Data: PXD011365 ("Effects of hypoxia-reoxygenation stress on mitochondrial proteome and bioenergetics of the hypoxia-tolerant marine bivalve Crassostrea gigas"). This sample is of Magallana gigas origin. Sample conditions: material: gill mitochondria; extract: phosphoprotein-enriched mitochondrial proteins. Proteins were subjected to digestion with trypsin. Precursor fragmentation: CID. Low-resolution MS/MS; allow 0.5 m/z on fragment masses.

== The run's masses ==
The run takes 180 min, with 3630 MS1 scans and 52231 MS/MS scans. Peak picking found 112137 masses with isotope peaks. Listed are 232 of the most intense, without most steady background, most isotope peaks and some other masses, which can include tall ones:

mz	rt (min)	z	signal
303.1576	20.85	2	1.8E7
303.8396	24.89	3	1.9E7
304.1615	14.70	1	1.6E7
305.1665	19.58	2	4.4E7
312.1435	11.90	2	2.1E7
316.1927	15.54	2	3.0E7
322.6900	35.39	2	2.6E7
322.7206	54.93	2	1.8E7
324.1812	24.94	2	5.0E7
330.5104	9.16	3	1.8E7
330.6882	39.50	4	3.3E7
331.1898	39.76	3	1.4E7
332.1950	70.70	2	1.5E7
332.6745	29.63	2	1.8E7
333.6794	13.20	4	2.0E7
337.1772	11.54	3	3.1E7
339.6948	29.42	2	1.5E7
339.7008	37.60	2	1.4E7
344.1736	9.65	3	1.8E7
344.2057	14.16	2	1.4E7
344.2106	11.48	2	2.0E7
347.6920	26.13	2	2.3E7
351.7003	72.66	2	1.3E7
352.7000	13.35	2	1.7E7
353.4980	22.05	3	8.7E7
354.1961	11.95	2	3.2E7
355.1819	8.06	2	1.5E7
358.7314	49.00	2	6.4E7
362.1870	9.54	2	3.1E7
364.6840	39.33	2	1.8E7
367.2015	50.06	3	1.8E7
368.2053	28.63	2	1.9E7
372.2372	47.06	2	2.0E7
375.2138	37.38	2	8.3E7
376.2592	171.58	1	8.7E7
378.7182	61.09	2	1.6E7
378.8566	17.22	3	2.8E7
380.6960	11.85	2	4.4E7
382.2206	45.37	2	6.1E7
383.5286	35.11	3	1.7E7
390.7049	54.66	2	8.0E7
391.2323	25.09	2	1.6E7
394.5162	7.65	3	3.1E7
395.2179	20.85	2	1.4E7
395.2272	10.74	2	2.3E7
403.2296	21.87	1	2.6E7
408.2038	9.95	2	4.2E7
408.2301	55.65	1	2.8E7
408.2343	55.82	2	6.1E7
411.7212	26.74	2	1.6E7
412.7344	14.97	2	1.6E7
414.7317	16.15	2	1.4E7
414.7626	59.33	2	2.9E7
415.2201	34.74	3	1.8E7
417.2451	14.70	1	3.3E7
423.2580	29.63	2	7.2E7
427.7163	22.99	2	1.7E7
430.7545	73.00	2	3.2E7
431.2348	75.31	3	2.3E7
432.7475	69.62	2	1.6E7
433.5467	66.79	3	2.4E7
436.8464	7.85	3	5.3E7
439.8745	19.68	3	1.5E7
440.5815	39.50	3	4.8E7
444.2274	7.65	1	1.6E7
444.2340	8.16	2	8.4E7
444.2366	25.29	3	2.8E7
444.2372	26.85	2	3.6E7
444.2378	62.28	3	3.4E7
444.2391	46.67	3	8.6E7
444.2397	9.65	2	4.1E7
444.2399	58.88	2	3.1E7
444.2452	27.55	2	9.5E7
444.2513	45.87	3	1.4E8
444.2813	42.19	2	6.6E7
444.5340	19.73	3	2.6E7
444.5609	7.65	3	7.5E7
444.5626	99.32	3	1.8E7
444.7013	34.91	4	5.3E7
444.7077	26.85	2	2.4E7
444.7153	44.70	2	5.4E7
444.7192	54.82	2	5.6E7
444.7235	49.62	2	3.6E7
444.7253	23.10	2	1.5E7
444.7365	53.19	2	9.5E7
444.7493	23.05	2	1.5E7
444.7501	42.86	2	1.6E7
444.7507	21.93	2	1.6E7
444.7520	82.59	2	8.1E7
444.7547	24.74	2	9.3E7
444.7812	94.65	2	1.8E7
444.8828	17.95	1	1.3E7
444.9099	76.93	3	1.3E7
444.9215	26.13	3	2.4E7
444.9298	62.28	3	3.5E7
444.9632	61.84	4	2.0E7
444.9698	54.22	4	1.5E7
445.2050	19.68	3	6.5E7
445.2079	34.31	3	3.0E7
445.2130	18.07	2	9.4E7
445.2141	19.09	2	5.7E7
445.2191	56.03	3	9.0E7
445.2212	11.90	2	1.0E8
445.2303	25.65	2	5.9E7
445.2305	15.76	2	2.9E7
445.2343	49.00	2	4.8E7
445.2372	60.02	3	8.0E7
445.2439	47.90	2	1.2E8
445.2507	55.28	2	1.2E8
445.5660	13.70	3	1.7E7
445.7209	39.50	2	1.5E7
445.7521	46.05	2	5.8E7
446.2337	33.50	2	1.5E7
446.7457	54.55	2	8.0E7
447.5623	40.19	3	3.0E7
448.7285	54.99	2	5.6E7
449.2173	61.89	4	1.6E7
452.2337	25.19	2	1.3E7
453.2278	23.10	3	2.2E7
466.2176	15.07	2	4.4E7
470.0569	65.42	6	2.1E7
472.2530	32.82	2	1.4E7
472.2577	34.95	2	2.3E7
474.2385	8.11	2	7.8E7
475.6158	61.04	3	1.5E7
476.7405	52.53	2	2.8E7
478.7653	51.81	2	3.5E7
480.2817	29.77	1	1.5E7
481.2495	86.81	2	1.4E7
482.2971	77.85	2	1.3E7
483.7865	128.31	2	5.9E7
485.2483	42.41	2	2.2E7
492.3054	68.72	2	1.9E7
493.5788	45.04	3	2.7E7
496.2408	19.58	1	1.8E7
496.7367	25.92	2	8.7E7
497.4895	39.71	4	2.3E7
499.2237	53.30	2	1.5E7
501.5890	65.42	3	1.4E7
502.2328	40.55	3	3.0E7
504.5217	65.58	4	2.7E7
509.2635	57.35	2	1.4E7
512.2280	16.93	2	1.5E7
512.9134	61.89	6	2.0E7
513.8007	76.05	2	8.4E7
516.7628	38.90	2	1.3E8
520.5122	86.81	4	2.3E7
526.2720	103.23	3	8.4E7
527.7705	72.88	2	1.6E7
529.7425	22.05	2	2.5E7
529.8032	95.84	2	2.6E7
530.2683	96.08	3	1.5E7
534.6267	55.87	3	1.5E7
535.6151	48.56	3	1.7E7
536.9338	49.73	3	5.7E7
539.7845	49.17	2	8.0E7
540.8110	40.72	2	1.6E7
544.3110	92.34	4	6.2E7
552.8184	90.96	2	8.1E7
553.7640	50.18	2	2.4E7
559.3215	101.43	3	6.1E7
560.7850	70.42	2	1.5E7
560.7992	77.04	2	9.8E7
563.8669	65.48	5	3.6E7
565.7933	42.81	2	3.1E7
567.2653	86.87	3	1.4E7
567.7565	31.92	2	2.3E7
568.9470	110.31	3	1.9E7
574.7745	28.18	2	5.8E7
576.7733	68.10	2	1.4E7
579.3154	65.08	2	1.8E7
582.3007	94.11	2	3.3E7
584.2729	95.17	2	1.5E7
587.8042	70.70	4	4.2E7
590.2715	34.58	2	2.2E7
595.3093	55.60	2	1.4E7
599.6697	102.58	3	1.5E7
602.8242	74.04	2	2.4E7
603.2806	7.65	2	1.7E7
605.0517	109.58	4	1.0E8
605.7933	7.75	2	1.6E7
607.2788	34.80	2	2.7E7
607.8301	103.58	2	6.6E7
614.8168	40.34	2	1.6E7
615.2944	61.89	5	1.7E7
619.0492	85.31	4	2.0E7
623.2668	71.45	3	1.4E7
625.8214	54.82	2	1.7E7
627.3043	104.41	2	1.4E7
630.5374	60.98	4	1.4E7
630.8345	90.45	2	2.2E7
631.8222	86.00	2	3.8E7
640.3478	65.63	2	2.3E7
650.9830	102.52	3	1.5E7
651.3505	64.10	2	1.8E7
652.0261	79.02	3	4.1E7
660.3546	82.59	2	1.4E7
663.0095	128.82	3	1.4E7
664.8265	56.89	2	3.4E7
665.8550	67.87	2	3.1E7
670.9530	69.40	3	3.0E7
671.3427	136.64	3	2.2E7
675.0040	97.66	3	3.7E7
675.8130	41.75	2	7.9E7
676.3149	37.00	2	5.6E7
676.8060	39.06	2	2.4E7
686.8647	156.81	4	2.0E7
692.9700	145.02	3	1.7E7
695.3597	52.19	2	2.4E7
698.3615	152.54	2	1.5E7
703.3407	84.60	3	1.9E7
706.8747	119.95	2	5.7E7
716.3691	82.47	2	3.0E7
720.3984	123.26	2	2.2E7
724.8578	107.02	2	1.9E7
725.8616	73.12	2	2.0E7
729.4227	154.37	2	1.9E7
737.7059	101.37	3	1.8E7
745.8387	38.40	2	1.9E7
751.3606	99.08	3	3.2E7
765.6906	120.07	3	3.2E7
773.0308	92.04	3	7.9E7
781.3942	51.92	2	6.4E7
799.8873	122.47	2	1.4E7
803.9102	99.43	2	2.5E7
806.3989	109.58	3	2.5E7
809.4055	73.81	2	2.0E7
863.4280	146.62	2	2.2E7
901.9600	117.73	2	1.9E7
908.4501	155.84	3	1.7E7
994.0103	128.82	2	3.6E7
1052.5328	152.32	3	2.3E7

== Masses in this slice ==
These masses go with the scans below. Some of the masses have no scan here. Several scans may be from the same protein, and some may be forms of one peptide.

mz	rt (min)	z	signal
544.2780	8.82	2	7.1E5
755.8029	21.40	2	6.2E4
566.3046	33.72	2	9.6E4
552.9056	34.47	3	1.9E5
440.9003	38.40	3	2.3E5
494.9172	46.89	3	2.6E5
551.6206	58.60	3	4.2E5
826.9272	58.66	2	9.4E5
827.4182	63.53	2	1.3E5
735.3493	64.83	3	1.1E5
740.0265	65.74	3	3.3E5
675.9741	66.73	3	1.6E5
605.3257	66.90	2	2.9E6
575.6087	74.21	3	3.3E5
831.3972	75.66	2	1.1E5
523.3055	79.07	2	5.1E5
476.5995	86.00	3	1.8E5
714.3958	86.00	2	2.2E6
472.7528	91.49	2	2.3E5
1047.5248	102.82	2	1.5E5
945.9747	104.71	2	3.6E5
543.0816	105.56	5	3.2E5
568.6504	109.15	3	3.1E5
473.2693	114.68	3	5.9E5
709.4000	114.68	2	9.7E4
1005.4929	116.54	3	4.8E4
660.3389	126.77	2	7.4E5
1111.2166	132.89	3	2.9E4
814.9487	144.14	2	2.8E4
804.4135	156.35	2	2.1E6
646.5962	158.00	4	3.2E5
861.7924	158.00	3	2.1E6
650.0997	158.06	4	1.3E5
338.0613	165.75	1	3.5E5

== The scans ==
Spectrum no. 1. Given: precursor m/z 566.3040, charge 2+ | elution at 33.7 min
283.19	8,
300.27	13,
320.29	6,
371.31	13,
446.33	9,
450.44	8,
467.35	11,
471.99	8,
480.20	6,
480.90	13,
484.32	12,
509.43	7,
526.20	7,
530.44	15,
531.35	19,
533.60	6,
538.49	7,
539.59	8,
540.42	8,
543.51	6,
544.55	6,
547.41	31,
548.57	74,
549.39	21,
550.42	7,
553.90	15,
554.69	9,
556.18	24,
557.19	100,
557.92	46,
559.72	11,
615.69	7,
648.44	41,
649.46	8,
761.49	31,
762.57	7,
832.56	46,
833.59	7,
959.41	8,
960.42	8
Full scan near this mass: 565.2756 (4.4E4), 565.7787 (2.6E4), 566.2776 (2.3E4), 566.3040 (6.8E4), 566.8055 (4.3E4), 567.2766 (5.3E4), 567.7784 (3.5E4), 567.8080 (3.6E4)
Proposed sequence: NGQALTTGEIK
Reliability: 0.99
Peak identities:
y_4	446.33
y_5	547.41
y_6	648.44
y_7	761.49
y_8	832.56
y_9 2+	480.90
y_10 2+	509.43
b_3	300.27
b_5	484.32
y_5-NH3	530.44
y_9-H2O 2+	471.99
b_3-NH3	283.19
b_5-NH3	467.35
b_4 or y_3-H2O	371.31
parent-H2O 2+	557.19
y_6 13C	649.46
y_7 13C	762.57
y_8 13C	833.59

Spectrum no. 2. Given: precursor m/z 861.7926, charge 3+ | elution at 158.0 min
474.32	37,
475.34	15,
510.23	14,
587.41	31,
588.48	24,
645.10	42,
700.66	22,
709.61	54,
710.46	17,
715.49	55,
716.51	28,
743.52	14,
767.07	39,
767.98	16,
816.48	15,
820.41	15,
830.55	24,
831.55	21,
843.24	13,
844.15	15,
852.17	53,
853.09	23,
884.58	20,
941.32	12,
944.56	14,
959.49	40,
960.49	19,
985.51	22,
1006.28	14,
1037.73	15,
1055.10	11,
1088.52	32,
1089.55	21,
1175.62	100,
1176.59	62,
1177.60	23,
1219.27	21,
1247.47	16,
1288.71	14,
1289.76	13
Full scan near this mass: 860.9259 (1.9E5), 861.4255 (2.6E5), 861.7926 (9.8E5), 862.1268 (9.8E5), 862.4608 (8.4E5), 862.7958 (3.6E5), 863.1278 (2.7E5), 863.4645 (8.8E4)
Proposed sequence: TFILEVLKPVEDTLEC[Carbamidomethyl]SVYLSK
Reliability: 0.90
Peak identities:
y_4	510.23
y_8	985.51
y_14 2+	820.41
y_15 2+	884.58
y_16 2+	941.32
y_18 2+	1055.10
b_7	816.48
b_13 2+	743.52
b_18 2+	1037.73
b_20 2+	1175.62
b_21 2+	1219.27
b_8 or b_16 2+	944.56

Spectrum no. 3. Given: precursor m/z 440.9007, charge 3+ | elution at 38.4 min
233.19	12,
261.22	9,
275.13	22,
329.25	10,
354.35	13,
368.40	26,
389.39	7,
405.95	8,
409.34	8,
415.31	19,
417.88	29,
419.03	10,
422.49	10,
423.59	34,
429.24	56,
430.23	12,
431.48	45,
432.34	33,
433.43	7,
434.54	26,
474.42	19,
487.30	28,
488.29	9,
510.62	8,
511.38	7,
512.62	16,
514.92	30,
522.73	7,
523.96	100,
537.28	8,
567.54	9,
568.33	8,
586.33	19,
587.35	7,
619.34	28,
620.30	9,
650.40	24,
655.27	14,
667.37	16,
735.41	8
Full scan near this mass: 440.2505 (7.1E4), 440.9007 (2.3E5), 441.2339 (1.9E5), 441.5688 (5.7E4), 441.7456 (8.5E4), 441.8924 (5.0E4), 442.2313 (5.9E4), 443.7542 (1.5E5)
Proposed sequence: NC[Carbamidomethyl]PHIIVGTPGR
Reliability: 0.90
Peak identities:
y_3	329.25
y_4	430.23
y_5	487.30
y_6	586.33
y_10 2+	523.96
b_2	275.13
b_6	735.41
b_6 2+	368.40
b_7 2+	417.88
y_5 13C	488.29
y_6 13C	587.35

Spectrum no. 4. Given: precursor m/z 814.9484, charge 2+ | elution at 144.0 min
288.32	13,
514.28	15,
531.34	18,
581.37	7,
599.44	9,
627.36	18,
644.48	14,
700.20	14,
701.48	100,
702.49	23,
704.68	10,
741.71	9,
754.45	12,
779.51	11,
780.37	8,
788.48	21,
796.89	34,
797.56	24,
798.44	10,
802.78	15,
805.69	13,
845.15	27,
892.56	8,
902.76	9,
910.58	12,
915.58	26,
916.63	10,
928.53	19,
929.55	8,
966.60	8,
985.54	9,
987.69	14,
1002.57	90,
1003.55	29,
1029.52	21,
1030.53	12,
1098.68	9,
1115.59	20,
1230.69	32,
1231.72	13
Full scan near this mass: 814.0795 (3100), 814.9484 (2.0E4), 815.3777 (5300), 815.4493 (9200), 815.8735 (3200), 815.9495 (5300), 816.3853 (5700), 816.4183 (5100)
Proposed sequence: LDGIDISTLGLQDLR
Reliability: 0.99
Peak identities:
y_2	288.32
y_4	531.34
y_5	644.48
y_6	701.48
y_8	915.58
y_9	1002.57
y_10	1115.59
y_11	1230.69
b_5	514.28
b_6	627.36
b_9	928.53
b_10	985.54
b_11	1098.68
b_9-H2O	910.58
a_6	599.44
y_7-NH3 or b_8-H2O	797.56
y_6 13C	702.49
y_8 13C	916.63
b_9 13C	929.55
y_9 13C	1003.55
y_11 13C	1231.72

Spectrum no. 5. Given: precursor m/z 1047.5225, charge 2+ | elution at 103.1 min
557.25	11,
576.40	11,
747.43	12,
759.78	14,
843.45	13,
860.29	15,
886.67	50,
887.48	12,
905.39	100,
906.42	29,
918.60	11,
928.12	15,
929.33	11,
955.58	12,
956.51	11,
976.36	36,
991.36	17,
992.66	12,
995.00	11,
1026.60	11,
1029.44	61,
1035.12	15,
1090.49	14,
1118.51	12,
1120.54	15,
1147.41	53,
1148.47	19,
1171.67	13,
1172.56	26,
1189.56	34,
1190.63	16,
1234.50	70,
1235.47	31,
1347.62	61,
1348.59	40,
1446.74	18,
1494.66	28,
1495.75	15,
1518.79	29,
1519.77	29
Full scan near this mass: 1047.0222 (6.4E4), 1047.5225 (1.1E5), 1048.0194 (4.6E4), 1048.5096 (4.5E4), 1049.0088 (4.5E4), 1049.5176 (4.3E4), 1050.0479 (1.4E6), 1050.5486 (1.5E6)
Proposed sequence: LGGQLMFLSGNAPSSEAGETK
Reliability: 0.90
Peak identities:
y_9	905.39
y_10	976.36
y_11	1090.49
y_12	1147.41
y_13	1234.50
y_14	1347.62
y_15	1494.66
b_7	747.43
b_8	860.29
b_11	1118.51
b_12	1189.56
b_8-NH3	843.45
b_12-NH3	1172.56
y_9 13C	906.42
y_12 13C	1148.47
b_12 13C	1190.63
y_13 13C	1235.47
y_14 13C	1348.59
y_15 13C	1495.75

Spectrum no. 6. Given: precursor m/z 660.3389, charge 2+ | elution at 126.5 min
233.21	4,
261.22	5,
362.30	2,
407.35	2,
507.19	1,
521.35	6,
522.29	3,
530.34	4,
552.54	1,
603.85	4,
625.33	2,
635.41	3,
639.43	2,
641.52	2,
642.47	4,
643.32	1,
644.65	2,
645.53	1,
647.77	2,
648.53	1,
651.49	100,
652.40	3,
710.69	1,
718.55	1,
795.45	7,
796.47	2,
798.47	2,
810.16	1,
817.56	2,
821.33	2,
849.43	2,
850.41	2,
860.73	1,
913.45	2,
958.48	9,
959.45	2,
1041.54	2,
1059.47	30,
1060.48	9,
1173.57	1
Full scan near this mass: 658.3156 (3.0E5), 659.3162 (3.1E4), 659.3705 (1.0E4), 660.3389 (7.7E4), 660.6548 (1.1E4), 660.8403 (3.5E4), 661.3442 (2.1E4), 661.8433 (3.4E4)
Proposed sequence: IFTYC[Carbamidomethyl]IN[Deamidated]FLK
Reliability: 0.99
Peak identities:
y_4	522.29
y_5	635.41
y_6	795.45
y_7	958.48
y_8	1059.47
y_8 2+	530.34
y_9 2+	603.85
b_2	261.22
b_3	362.30
b_6	798.47
b_7	913.45
b_9	1173.57
y_8-H2O 2+	521.35
a_2	233.21
parent-H2O 2+	651.49
y_6 13C	796.47
y_7 13C	959.45

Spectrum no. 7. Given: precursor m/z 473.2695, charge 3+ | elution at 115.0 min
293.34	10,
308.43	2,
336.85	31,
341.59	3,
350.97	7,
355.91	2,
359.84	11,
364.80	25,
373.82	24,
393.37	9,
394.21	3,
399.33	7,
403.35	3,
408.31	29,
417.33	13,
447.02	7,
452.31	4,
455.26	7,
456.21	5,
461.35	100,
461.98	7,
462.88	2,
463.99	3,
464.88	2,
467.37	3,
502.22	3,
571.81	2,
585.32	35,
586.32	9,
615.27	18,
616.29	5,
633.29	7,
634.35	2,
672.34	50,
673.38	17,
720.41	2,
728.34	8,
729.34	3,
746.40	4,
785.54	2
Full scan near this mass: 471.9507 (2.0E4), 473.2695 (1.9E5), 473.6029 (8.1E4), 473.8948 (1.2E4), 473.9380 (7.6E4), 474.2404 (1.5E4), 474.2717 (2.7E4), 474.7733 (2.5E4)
Proposed sequence: EKFDLLSPDILK
Reliability: 0.90
Peak identities:
y_5	585.32
y_5 2+	293.34
y_6	672.34
y_6 2+	336.85
y_7	785.54
y_7 2+	393.37
b_5	633.29
b_6	746.40
b_6 2+	373.82
b_7 2+	417.33
b_4-H2O	502.22
b_5-H2O	615.27
b_6-H2O 2+	364.80
b_7-H2O 2+	408.31
y_5 13C	586.32
b_5 13C	634.35
y_6 13C	673.38

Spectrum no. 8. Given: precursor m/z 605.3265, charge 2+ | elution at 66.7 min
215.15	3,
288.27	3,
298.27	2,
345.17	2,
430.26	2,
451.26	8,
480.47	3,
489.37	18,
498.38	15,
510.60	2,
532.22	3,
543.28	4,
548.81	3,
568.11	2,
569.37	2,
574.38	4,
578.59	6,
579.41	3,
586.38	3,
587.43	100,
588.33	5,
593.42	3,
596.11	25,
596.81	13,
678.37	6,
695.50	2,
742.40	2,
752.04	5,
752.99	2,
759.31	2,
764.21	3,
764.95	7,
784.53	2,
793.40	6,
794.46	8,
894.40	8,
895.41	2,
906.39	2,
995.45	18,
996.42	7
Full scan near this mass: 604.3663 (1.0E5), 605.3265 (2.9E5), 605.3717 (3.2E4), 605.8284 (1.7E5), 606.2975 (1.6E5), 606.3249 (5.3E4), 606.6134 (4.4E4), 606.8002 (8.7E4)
Proposed sequence: unknown

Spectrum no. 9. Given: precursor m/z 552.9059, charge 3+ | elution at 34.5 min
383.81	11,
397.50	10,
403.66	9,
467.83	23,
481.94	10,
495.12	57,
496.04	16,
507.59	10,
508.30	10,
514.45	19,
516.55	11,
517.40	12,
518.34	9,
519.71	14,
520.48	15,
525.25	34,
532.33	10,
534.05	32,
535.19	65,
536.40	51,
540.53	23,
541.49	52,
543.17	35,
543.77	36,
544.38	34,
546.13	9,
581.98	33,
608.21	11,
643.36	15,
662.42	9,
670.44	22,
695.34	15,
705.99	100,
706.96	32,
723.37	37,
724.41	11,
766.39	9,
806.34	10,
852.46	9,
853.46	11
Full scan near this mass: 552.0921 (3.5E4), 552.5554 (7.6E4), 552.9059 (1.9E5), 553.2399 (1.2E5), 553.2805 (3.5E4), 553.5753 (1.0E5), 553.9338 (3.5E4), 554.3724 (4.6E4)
Proposed sequence: KQEEQYQDIC[Carbamidomethyl]C[Carbamidomethyl]R
Reliability: 0.90
Peak identities:
y_3	495.12
y_4	608.21
y_5	723.37
b_5	643.36
b_6	806.34
b_6 2+	403.66
b_7 2+	467.83
b_8 2+	525.25
b_9 2+	581.98
y_3 13C	496.04
y_5 13C	724.41

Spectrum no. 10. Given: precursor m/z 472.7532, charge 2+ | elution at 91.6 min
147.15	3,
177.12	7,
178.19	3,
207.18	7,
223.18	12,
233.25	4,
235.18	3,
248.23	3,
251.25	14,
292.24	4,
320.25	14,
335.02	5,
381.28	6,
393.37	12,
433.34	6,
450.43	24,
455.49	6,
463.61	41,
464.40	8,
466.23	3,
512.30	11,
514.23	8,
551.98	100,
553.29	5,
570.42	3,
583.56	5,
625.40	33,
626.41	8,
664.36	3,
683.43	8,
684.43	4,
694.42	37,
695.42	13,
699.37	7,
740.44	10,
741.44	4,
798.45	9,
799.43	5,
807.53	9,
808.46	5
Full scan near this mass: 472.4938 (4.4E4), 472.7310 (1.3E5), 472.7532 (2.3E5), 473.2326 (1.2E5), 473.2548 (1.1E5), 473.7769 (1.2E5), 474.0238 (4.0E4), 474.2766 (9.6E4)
Proposed sequence: HIWDFVK
Reliability: 0.85
Not ruled out: HLYRNNK (confidence 0.10)
Another sequence also explains some of the peaks.
Peak identities for the leading candidate:
y_1	147.15
y_3	393.37
y_5	694.42
y_6	807.53
b_2	251.25
b_5	699.37
b_6	798.45
b_2-H2O	233.25
a_2	223.18
parent-H2O 2+	463.61
y_5 13C	695.42
b_6 13C	799.43
y_6 13C	808.46

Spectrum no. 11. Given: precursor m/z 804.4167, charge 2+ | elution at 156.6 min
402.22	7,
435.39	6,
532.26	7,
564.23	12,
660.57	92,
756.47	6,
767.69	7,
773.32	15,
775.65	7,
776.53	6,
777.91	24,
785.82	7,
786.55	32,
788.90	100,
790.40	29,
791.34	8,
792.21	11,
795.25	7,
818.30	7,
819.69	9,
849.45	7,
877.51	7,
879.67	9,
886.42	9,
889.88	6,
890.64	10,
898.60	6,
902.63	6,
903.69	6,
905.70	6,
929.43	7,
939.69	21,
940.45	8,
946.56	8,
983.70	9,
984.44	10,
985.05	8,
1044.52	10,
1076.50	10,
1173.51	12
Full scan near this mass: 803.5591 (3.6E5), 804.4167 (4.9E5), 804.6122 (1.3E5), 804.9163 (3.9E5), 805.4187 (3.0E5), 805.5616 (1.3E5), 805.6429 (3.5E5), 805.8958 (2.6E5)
Proposed sequence: [Acetyl]-MDILFRPEEIFR
Reliability: 0.99
Peak identities:
y_3	435.39
y_4	564.23
y_6	790.40
y_7	946.56
y_10 2+	660.57
b_3	402.22
b_6	818.30
b_8	1044.52
b_9	1173.51
y_6-NH3	773.32
y_7-NH3	929.43
y_8-NH3	1076.50
y_6 13C	791.34

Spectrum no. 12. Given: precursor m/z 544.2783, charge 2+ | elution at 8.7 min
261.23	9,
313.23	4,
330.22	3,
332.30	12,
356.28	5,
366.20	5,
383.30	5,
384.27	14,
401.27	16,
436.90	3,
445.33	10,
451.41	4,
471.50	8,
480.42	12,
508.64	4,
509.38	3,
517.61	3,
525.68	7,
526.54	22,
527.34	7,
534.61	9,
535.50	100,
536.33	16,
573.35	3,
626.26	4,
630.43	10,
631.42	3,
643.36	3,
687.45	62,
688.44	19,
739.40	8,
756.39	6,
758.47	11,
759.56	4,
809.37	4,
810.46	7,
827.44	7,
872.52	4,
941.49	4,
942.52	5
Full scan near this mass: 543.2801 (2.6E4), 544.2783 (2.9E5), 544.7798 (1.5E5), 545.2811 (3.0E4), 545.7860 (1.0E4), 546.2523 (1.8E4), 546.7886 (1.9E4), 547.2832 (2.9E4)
Proposed sequence: AGSNAGGQLANK
Reliability: 0.99
Peak identities:
y_2	261.23
y_3	332.30
y_4	445.33
y_5	573.35
y_6	630.43
y_7	687.45
y_8	758.47
y_9	872.52
y_9 2+	436.90
y_10 2+	480.42
b_4	330.22
b_5	401.27
b_8	643.36
b_9	756.39
b_10	827.44
b_11	941.49
y_10-NH3	942.52
b_4-NH3	313.23
b_5-H2O	383.30
b_5-NH3	384.27
b_8-NH3	626.26
b_9-NH3	739.40
b_10-H2O	809.37
b_10-NH3	810.46
parent-H2O 2+	535.50
y_6 13C	631.42
y_7 13C	688.44
y_8 13C	759.56

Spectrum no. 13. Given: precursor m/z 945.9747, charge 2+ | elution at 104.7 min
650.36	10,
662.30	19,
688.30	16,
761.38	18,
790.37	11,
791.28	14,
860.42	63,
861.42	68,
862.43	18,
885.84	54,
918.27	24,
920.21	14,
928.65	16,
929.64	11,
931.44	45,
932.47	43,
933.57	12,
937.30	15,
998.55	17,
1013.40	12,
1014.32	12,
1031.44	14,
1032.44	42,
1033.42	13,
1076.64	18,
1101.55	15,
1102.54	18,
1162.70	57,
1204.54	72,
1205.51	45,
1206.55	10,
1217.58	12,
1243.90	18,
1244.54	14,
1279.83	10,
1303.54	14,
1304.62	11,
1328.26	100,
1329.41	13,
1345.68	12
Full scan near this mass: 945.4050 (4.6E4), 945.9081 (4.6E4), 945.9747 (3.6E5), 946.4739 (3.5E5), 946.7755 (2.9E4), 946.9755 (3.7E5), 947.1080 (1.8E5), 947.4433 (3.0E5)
Proposed sequence: SPQSFQDGLAPLSTDLSK
Reliability: 0.90
Peak identities:
y_6	650.36
y_8	860.42
y_9	931.44
y_11	1101.55
b_7	790.37
b_10	1031.44
b_10-H2O	1013.40

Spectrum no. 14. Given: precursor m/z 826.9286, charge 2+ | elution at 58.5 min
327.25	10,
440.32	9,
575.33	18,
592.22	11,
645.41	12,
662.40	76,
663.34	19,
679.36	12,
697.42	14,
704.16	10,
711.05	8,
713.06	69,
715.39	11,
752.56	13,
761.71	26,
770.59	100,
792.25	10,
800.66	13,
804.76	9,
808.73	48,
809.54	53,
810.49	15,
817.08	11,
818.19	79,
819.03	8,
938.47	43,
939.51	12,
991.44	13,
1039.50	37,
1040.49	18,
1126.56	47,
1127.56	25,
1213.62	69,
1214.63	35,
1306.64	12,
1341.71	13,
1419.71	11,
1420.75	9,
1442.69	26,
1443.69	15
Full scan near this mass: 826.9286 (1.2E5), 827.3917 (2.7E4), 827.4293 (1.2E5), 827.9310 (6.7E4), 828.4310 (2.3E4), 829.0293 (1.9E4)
Proposed sequence: LPTQSSTLYSNNISK
Reliability: 0.99
Peak identities:
y_5	575.33
y_6	662.40
y_8	938.47
y_9	1039.50
y_10	1126.56
y_11	1213.62
y_12	1341.71
y_13	1442.69
y_14 2+	770.59
b_4	440.32
b_7	715.39
b_9	991.44
b_12	1306.64
b_13	1419.71
y_13-H2O 2+	713.06
b_7-H2O	697.42
parent-H2O 2+	818.19
y_6 13C	663.34
y_8 13C	939.51
y_9 13C	1040.49
y_10 13C	1127.56
y_11 13C	1214.63
b_13 13C	1420.75
y_13 13C	1443.69

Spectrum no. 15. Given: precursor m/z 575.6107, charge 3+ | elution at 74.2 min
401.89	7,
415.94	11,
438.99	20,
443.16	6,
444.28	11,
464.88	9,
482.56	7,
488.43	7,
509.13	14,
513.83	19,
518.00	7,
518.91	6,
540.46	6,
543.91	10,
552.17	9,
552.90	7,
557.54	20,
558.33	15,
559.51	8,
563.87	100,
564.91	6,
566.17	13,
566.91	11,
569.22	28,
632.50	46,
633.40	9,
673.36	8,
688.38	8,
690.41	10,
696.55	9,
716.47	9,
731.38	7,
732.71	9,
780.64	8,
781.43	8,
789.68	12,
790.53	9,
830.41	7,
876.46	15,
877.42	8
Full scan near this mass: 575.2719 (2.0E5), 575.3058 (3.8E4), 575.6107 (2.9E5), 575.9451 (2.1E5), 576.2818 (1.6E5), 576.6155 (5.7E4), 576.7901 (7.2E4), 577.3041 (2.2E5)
Proposed sequence: QGFQC[Carbamidomethyl]QVC[Carbamidomethyl]SFVVHK with an M+1 precursor
Reliability: 0.85
Not ruled out: HSFLSTFGSATEQANK (confidence 0.10)
Another sequence also explains some of the peaks.
Peak identities for the leading candidate:
y_6	716.47
y_7	876.46
y_7 2+	438.99
y_8 2+	488.43
y_9 2+	552.17
y_10 2+	632.50
y_11 2+	696.55
y_11 3+	464.88
y_12 3+	513.83
b_4-H2O	443.16
b_4-NH3	444.28
b_6-H2O	731.38
b_7-H2O	830.41
b_13 2+ or y_13-H2O 2+	789.68
y_7 13C	877.42

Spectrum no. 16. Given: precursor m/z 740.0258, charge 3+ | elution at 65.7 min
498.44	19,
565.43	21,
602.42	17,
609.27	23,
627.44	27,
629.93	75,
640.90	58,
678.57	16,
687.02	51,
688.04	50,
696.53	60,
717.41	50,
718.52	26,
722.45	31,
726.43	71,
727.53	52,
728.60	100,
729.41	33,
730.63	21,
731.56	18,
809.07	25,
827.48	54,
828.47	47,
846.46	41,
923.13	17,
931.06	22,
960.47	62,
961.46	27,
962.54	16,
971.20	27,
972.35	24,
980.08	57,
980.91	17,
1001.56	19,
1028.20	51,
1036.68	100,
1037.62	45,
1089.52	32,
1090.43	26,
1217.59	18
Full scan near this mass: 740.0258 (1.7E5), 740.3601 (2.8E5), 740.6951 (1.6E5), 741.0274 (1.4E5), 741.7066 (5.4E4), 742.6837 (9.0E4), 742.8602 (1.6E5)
Proposed sequence: LRDIEVTC[Propionamide]QENEDNEVIK
Reliability: 0.90
Peak identities:
y_5	602.42
y_6	717.41
y_7	846.46
y_8	960.47
y_9	1089.52
y_10	1217.59
y_11 2+	696.53
b_4	498.44
b_5	627.44
b_6	726.43
b_7	827.48
b_8	1001.56
b_9 2+	565.43
b_10 2+	629.93
b_11 2+	687.02
b_13 2+	809.07
b_16 2+	980.08
b_17 2+	1036.68
y_10 2+ or b_5-H2O	609.27
y_6 13C	718.52
y_8 13C	961.46
y_9 13C	1090.43

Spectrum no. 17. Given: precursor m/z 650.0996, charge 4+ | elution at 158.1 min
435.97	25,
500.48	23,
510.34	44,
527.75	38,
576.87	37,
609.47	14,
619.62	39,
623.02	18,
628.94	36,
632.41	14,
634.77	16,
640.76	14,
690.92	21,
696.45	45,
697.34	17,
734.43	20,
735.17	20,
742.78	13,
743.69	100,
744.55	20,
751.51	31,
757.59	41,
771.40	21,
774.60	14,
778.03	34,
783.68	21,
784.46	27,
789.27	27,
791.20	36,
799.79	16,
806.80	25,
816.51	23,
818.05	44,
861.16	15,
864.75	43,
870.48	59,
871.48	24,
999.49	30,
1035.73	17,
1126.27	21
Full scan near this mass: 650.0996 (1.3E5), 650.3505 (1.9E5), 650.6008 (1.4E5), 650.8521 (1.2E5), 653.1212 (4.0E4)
Proposed sequence: TFILEVLKPVEDTLEC[Propionamide]SVYLSK
Reliability: 0.40
Not ruled out: other (confidence 0.60)
Peak identities:
y_4	510.34
y_5	609.47
y_6	696.45
y_7	870.48
y_7 2+	435.97
y_8	999.49
y_8 2+	500.48
y_16 3+	632.41
b_7	816.51
b_13 2+	743.69
b_15 2+	864.75
b_19 2+	1126.27
b_13-H2O 2+	734.43
b_14-H2O 2+	791.20
b_18-H2O 2+	1035.73
y_6 13C	697.34
y_7 13C	871.48

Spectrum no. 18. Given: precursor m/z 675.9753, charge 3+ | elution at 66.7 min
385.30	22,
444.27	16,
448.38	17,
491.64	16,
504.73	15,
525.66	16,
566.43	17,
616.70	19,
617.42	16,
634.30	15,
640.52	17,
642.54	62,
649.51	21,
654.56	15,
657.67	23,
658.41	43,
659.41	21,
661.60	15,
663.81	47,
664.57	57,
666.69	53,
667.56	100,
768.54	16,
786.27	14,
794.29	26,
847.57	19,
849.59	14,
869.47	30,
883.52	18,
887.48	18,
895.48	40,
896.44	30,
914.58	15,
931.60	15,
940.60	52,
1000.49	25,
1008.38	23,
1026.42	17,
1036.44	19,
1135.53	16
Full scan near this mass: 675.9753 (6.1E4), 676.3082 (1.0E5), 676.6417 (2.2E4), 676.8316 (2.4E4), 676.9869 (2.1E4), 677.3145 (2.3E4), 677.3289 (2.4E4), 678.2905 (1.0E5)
Proposed sequence: KIDSNEVTIMTC[Carbamidomethyl]DGEDAK
Reliability: 0.99
Peak identities:
y_6	634.30
y_7	794.29
y_8	895.48
y_8 2+	448.38
y_9	1026.42
b_7	786.27
b_8	887.48
b_9	1000.49
b_10 2+	566.43
b_11 2+	616.70
b_15 2+	847.57
b_17 2+	940.60
b_8-H2O	869.47
b_17-H2O 2+	931.60

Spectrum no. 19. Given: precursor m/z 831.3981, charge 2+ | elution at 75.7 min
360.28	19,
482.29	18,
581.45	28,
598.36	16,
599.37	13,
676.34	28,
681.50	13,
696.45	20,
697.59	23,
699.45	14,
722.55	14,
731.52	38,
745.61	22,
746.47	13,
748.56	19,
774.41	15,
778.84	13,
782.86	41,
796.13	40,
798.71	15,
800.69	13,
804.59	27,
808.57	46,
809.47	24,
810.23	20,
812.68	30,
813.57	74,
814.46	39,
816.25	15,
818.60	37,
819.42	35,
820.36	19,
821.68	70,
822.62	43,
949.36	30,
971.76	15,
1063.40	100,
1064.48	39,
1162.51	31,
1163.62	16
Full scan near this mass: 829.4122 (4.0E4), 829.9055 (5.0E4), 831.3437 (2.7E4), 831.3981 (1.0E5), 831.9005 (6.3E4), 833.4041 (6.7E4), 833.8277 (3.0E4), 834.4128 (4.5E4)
Proposed sequence: TVGELVNIC[Carbamidomethyl]SNDGQR
Reliability: 0.90
Peak identities:
y_3	360.28
y_6	676.34
y_8	949.36
y_9	1063.40
y_10	1162.51
y_13 2+	731.52
b_5-H2O	482.29
b_6-H2O	581.45
b_7-NH3	696.45
y_9 13C	1064.48
y_10 13C	1163.62

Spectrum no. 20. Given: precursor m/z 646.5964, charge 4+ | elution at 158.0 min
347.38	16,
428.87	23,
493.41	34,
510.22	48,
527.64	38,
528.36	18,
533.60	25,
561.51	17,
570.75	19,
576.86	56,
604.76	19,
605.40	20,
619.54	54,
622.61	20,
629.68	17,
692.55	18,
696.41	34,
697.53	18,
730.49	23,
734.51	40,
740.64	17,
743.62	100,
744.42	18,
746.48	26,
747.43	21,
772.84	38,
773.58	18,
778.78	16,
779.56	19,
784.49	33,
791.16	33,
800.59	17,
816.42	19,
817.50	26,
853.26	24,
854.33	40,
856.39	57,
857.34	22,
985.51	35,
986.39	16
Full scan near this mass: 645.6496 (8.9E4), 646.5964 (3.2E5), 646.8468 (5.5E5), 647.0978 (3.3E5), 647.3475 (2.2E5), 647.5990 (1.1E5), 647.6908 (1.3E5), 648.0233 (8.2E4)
Same neutral mass as scan 2, in a different charge state and at about the same time. Recurring here: scan 2's b_7, b_13 2+, y_4 and y_8.
Proposed sequence: TFILEVLKPVEDTLEC[Carbamidomethyl]SVYLSK
Reliability: 0.99
Peak identities:
y_3	347.38
y_4	510.22
y_6	696.41
y_7	856.39
y_7 2+	428.87
y_8	985.51
b_7	816.42
b_10 2+	570.75
b_13 2+	743.62
b_13-H2O 2+	734.51
b_14-H2O 2+	791.16
y_6 13C	697.53
y_7 13C	857.34
y_8 13C	986.39

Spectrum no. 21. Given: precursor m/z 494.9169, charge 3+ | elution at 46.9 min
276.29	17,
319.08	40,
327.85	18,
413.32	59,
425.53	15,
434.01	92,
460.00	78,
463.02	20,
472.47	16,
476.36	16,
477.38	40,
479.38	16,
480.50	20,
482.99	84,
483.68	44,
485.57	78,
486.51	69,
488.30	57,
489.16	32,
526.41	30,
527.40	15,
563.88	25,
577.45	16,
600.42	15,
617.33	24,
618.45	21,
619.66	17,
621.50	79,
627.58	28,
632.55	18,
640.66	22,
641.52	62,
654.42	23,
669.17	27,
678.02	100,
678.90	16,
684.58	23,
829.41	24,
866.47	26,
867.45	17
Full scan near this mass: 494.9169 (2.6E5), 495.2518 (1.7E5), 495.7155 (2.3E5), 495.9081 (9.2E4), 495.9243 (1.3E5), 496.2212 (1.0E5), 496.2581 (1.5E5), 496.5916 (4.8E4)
Proposed sequence: KLDMEPDQLHTR
Reliability: 0.99
Peak identities:
y_2	276.29
y_3	413.32
y_4	526.41
y_5	654.42
y_5 2+	327.85
y_7	866.47
y_7 2+	434.01
y_9 2+	563.88
y_10 2+	621.50
y_11 2+	678.02
b_4	488.30
b_5	617.33
b_7	829.41
b_8 2+	479.38
y_7 13C	867.45

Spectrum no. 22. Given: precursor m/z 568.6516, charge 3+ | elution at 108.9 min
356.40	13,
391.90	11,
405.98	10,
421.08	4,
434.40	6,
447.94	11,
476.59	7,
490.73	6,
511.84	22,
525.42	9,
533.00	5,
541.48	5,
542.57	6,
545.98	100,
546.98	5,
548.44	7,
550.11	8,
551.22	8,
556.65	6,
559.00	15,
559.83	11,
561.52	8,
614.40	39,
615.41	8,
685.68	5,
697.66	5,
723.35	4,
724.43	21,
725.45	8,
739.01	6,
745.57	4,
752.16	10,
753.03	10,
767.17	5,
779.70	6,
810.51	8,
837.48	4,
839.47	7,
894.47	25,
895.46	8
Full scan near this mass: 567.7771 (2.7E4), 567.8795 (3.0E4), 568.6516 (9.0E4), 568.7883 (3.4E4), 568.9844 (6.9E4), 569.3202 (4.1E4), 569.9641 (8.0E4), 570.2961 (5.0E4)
Proposed sequence: LKGESVPVGIDWLYK
Reliability: 0.99
Peak identities:
y_5	724.43
y_6	837.48
y_7	894.47
y_7 2+	447.94
y_9 2+	545.98
b_6	614.40
b_7 2+	356.40
b_8	810.51
b_8 2+	405.98
b_9 2+	434.40
b_10 2+	490.73
b_11 2+	548.44
b_14 2+	779.70
b_6 13C	615.41
y_5 13C	725.45
y_7 13C	895.46

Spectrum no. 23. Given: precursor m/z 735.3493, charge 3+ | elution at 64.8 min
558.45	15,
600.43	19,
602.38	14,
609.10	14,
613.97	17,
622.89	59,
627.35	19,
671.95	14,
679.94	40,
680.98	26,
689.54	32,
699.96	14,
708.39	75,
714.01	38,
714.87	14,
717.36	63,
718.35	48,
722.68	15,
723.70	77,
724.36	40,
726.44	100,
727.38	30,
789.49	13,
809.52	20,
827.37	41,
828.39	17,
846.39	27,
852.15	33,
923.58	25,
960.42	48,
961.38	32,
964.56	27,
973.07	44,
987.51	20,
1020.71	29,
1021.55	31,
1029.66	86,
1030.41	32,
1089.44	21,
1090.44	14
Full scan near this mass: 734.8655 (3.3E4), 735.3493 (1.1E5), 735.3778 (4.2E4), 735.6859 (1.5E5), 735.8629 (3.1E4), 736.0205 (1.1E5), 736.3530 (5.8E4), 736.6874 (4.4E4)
Compared with scan 16, the neutral mass is about 14.03 Da lighter. The peaks in common include that scan's b_5, b_6, b_7, y_5, y_6, y_7, y_8 and y_9. Moved by the same mass, divided by the ion's charge: that scan's b_8 to 987.51, b_9 2+ to 558.45, b_10 2+ to 622.89, b_11 2+ to 679.94, b_16 2+ to 973.07.
Proposed sequence: LRDIEVTC[Carbamidomethyl]QENEDNEVIK
Reliability: 0.90
Peak identities:
y_5	602.38
y_6	717.36
y_7	846.39
y_8	960.42
y_9	1089.44
y_10 2+	609.10
y_11 2+	689.54
y_13 2+	789.49
b_5	627.35
b_6	726.44
b_7	827.37
b_8	987.51
b_9 2+	558.45
b_10 2+	622.89
b_11 2+	679.94
b_15 2+	923.58
b_16 2+	973.07
b_17 2+	1029.66
y_10-H2O 2+	600.43
b_6-H2O	708.39
b_10-H2O 2+	613.97
b_6 13C	727.38
y_8 13C	961.38
y_9 13C	1090.44

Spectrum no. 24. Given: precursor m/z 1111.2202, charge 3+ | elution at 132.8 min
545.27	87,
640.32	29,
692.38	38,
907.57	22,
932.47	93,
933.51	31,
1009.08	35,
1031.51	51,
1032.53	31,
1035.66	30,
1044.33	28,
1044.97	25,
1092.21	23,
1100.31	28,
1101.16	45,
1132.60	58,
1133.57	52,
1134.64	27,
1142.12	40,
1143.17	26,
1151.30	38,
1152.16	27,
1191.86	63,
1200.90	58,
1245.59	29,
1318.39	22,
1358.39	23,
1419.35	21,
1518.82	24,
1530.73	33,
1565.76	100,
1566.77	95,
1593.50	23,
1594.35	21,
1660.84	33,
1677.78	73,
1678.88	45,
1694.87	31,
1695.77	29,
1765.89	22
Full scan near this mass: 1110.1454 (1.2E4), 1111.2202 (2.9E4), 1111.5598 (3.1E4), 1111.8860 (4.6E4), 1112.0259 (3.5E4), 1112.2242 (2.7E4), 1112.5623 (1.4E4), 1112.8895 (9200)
Proposed sequence: DPGNLTVETSDSQDKLLSDALTVDTVDANAVK
Reliability: 0.90
Peak identities:
y_9	932.47
y_10	1031.51
y_11	1132.60
y_12	1245.59
y_15	1518.82
y_25 2+	1318.39
b_17 2+	907.57
b_20 2+	1044.33
b_21 2+	1100.31
b_22 2+	1151.30
b_23 2+	1200.90
b_26 2+	1358.39
b_31 2+	1593.50
b_22-H2O 2+	1142.12
y_9 13C	933.51
y_10 13C	1032.53
y_11 13C	1133.57

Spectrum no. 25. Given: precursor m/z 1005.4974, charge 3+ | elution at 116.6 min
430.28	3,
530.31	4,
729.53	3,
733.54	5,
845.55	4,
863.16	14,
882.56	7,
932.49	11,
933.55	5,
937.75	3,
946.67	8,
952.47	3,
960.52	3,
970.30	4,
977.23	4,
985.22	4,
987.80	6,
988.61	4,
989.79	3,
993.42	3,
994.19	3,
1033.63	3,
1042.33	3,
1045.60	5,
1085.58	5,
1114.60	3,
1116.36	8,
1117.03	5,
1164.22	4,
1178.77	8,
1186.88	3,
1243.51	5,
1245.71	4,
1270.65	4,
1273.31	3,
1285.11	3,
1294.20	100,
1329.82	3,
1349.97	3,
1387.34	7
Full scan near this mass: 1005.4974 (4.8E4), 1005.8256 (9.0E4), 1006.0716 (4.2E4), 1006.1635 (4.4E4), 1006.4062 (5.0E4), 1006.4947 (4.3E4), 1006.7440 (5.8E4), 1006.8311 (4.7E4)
Proposed sequence: SVVANSTWMFKPDYTNQISSDLPTGGAK
Reliability: 0.90
Peak identities:
y_6	530.31
y_10	932.49
y_11	1045.60
y_17 2+	882.56
y_18 2+	946.67
y_21 2+	1178.77
y_24 2+	1329.82
y_13-NH3	1270.65
y_10 13C	933.55

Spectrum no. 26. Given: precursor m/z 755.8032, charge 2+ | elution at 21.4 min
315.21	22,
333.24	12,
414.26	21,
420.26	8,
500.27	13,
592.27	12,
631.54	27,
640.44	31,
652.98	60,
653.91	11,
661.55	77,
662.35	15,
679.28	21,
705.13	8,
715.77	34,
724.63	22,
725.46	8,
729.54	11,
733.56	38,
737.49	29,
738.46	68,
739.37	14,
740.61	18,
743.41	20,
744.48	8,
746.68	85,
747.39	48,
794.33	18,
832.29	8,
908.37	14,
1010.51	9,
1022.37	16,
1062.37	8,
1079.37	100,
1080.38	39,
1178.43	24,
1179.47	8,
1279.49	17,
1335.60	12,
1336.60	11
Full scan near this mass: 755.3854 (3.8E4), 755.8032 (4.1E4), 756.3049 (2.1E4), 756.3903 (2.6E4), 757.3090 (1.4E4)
Proposed sequence: C[Carbamidomethyl]ATVGNNDSGDNMR
Reliability: 0.99
Peak identities:
y_3	420.26
y_5	592.27
y_6	679.28
y_7	794.33
y_8	908.37
y_9	1022.37
y_10	1079.37
y_11	1178.43
y_12	1279.49
y_12 2+	640.44
b_3	333.24
b_8	832.29
y_10-NH3	1062.37
b_3-H2O	315.21
b_4-H2O	414.26
parent-H2O 2+	746.68
y_10 13C	1080.38
y_11 13C	1179.47

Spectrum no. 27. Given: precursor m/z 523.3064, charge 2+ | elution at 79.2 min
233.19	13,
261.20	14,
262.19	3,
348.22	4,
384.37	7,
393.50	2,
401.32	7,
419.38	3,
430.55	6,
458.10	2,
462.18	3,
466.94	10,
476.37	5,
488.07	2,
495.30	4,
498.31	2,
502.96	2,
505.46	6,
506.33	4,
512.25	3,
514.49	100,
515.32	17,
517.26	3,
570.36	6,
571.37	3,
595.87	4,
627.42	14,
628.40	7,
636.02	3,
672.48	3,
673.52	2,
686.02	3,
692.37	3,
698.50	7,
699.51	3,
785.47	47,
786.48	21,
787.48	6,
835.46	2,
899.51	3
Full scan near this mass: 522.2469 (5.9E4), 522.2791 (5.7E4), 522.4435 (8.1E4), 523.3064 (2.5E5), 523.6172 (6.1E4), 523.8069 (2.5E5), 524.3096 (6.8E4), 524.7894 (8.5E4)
Proposed sequence: LFSAGPLGGVK
Reliability: 0.99
Peak identities:
y_6	570.36
y_7	627.42
y_8	698.50
y_9	785.47
y_10 2+	466.94
b_2	261.20
b_3	348.22
b_4	419.38
b_5	476.37
b_10	899.51
b_4-H2O	401.32
a_2	233.19
parent-H2O 2+	514.49
y_6 13C	571.37
y_7 13C	628.40
y_8 13C	699.51
y_9 13C	786.48

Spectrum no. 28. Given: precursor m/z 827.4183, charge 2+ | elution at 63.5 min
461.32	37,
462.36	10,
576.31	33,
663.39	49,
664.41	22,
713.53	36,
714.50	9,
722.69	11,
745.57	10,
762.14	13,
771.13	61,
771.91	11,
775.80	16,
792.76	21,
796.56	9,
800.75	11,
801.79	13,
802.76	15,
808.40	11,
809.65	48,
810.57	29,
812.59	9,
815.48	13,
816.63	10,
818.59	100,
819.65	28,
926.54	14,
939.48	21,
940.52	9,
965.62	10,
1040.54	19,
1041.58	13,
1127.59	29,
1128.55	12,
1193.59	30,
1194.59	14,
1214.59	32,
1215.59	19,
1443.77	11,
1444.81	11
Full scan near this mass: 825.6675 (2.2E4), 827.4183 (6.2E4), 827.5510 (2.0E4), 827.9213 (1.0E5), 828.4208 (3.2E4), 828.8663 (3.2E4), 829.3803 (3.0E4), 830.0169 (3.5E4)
Proposed sequence: LPTQSSTLYSN[Deamidated]NISK
Reliability: 0.85
Not ruled out: LPTQSSTLYSNN[Deamidated]ISK (confidence 0.10)
The peaks do not settle the modification site.
Peak identities for the leading candidate:
y_4	461.32
y_5	576.31
y_6	663.39
y_8	939.48
y_9	1040.54
y_10	1127.59
y_11	1214.59
y_13	1443.77
y_14 2+	771.13
b_11	1193.59
y_7-H2O	808.40
y_13-H2O 2+	713.53
parent-H2O 2+	818.59
y_4 13C	462.36
y_6 13C	664.41
y_8 13C	940.52
y_9 13C	1041.58
y_10 13C	1128.55
b_11 13C	1194.59
y_11 13C	1215.59
y_13 13C	1444.81

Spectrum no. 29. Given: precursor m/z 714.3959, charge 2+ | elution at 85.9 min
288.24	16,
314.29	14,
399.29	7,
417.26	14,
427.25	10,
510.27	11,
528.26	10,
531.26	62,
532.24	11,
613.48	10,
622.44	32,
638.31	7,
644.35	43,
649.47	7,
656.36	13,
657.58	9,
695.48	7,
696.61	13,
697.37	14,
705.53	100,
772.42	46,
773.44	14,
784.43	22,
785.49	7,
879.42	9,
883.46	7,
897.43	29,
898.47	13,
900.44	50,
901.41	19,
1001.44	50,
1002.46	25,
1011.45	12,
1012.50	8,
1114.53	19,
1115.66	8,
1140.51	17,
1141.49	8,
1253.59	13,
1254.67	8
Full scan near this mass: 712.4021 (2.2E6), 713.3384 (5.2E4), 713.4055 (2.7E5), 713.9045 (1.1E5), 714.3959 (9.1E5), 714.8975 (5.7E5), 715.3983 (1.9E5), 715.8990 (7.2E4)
Proposed sequence: IAELTQQINELR
Reliability: 0.99
Peak identities:
y_2	288.24
y_3	417.26
y_4	531.26
y_5	644.35
y_6	772.42
y_7	900.44
y_8	1001.44
y_9	1114.53
y_10 2+	622.44
b_4	427.25
b_5	528.26
b_6	656.36
b_7	784.43
b_8	897.43
b_9	1011.45
b_10	1140.51
b_11	1253.59
y_7-NH3	883.46
y_10-H2O 2+	613.48
b_5-H2O	510.27
b_6-H2O	638.31
b_8-H2O	879.42
parent-H2O 2+	705.53
y_4 13C	532.24
y_6 13C	773.44
b_7 13C	785.49
b_8 13C	898.47
y_7 13C	901.41
y_8 13C	1002.46
b_9 13C	1012.50
y_9 13C	1115.66
b_10 13C	1141.49
b_11 13C	1254.67

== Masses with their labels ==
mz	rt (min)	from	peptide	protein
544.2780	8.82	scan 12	AGSNAGGQLANK	Calpain catalytic domain-containing protein (A0A8W8M7F7)
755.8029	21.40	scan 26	C[Carbamidomethyl]ATVGNNDSGDNMR	Uncharacterized protein (A0A8W8LQY7)
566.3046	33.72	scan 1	NGQALTTGEIK	Thymidine phosphorylase (A0A8W8J1Q4)
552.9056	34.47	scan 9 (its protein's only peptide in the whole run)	KQEEQYQDIC[Carbamidomethyl]C[Carbamidomethyl]R	RETREG1-3/ARL6IP-like N-terminal reticulon-homology domain-containing protein (A0A8W8JBT1) (rests on one peptide)
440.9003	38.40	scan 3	NC[Carbamidomethyl]PHIIVGTPGR	RNA helicase (K1PF96)
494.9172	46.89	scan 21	KLDMEPDQLHTR	Calpain catalytic domain-containing protein (A0A8W8M7F7)
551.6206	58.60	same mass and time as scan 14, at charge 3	LPTQSSTLYSNNISK	NAD(P) transhydrogenase, mitochondrial (K1QU53)
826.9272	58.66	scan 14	LPTQSSTLYSNNISK	NAD(P) transhydrogenase, mitochondrial (K1QU53)
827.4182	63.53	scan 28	LPTQSSTLYSN[Deamidated]NISK (site uncertain)	NAD(P) transhydrogenase, mitochondrial (K1QU53)
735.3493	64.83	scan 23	LRDIEVTC[Carbamidomethyl]QENEDNEVIK	Microtubule-associated protein RP/EB family member 3 (K1QJL6)
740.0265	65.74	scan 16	LRDIEVTC[Propionamide]QENEDNEVIK	Microtubule-associated protein RP/EB family member 3 (K1QJL6)
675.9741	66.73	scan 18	KIDSNEVTIMTC[Carbamidomethyl]DGEDAK	Calpain catalytic domain-containing protein (A0A8W8M7F7)
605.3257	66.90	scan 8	unknown	-
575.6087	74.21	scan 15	QGFQC[Carbamidomethyl]QVC[Carbamidomethyl]SFVVHK with an M+1 precursor	Protein kinase C (A0A8W8J680)
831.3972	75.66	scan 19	TVGELVNIC[Carbamidomethyl]SNDGQR	ATP-binding cassette sub-family C member 5 (A0A8W8IT56)
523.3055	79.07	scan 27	LFSAGPLGGVK	Calpain catalytic domain-containing protein (A0A8W8M7F7)
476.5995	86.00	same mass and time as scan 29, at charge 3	IAELTQQINELR	Microtubule-associated protein RP/EB family member 3 (K1QJL6)
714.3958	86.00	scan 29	IAELTQQINELR	Microtubule-associated protein RP/EB family member 3 (K1QJL6)
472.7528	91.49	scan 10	HIWDFVK	AB hydrolase-1 domain-containing protein (A0A8W8I399)
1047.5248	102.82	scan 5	LGGQLMFLSGNAPSSEAGETK	Thymidine phosphorylase (A0A8W8J1Q4)
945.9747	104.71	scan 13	SPQSFQDGLAPLSTDLSK	MTOR-associated protein MEAK7 (K1P2C3)
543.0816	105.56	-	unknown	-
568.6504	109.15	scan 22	LKGESVPVGIDWLYK	Calpain catalytic domain-containing protein (A0A8W8M7F7)
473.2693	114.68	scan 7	EKFDLLSPDILK	Heat shock 70 kDa protein 12B (A0A8W8L1B7)
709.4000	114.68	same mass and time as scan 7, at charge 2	EKFDLLSPDILK	Heat shock 70 kDa protein 12B (A0A8W8L1B7)
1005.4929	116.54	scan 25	SVVANSTWMFKPDYTNQISSDLPTGGAK	Uncharacterized protein (K1QG73)
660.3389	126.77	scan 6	IFTYC[Carbamidomethyl]IN[Deamidated]FLK	Heat shock 70 kDa protein 12B (A0A8W8L1B7)
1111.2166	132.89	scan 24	DPGNLTVETSDSQDKLLSDALTVDTVDANAVK	Uncharacterized protein (A0A8W8LQY7)
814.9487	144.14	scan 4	LDGIDISTLGLQDLR	ATP-binding cassette sub-family C member 5 (A0A8W8IT56)
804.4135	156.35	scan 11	[Acetyl]-MDILFRPEEIFR	Calpain catalytic domain-containing protein (A0A8W8M7F7)
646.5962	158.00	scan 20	TFILEVLKPVEDTLEC[Carbamidomethyl]SVYLSK	Heat shock 70 kDa protein 12B (A0A8W8L1B7)
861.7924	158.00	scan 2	TFILEVLKPVEDTLEC[Carbamidomethyl]SVYLSK	Heat shock 70 kDa protein 12B (A0A8W8L1B7)
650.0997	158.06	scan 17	TFILEVLKPVEDTLEC[Propionamide]SVYLSK (only a guess)	Heat shock 70 kDa protein 12B (A0A8W8L1B7), if the peptide is right
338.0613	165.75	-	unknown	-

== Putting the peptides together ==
- Scans 1 and 5: 2 peptides of Thymidine phosphorylase (A0A8W8J1Q4, Magallana gigas). These scans cover residues 15-25 and 280-300 of its 448 residues.
- Scans 2, 6, 7 and 20: 3 peptides of Heat shock 70 kDa protein 12B (A0A8W8L1B7, Magallana gigas). These scans cover residues 148-157, 522-543 and 602-613 of its 615 residues. Scan 17 may belong here too.
- Scans 4 and 19: 2 peptides of ATP-binding cassette sub-family C member 5 (A0A8W8IT56, Magallana gigas). These scans cover residues 248-262 and 1238-1252 of its 1419 residues.
- Scans 11, 12, 18, 21, 22 and 27: 6 peptides of Calpain catalytic domain-containing protein (A0A8W8M7F7, Magallana gigas). These scans cover residues 1-12, 230-241, 487-515, 529-540 and 576-590 of its 657 residues.
- Scans 16, 23 and 29: 2 peptides of Microtubule-associated protein RP/EB family member 3 (CGI_10003169, K1QJL6, Magallana gigas). These scans cover residues 272-283 and 300-317 of its 345 residues.
- Scans 24 and 26: 2 peptides of Uncharacterized protein (A0A8W8LQY7, Magallana gigas). These scans cover residues 354-367 and 579-610 of its 610 residues.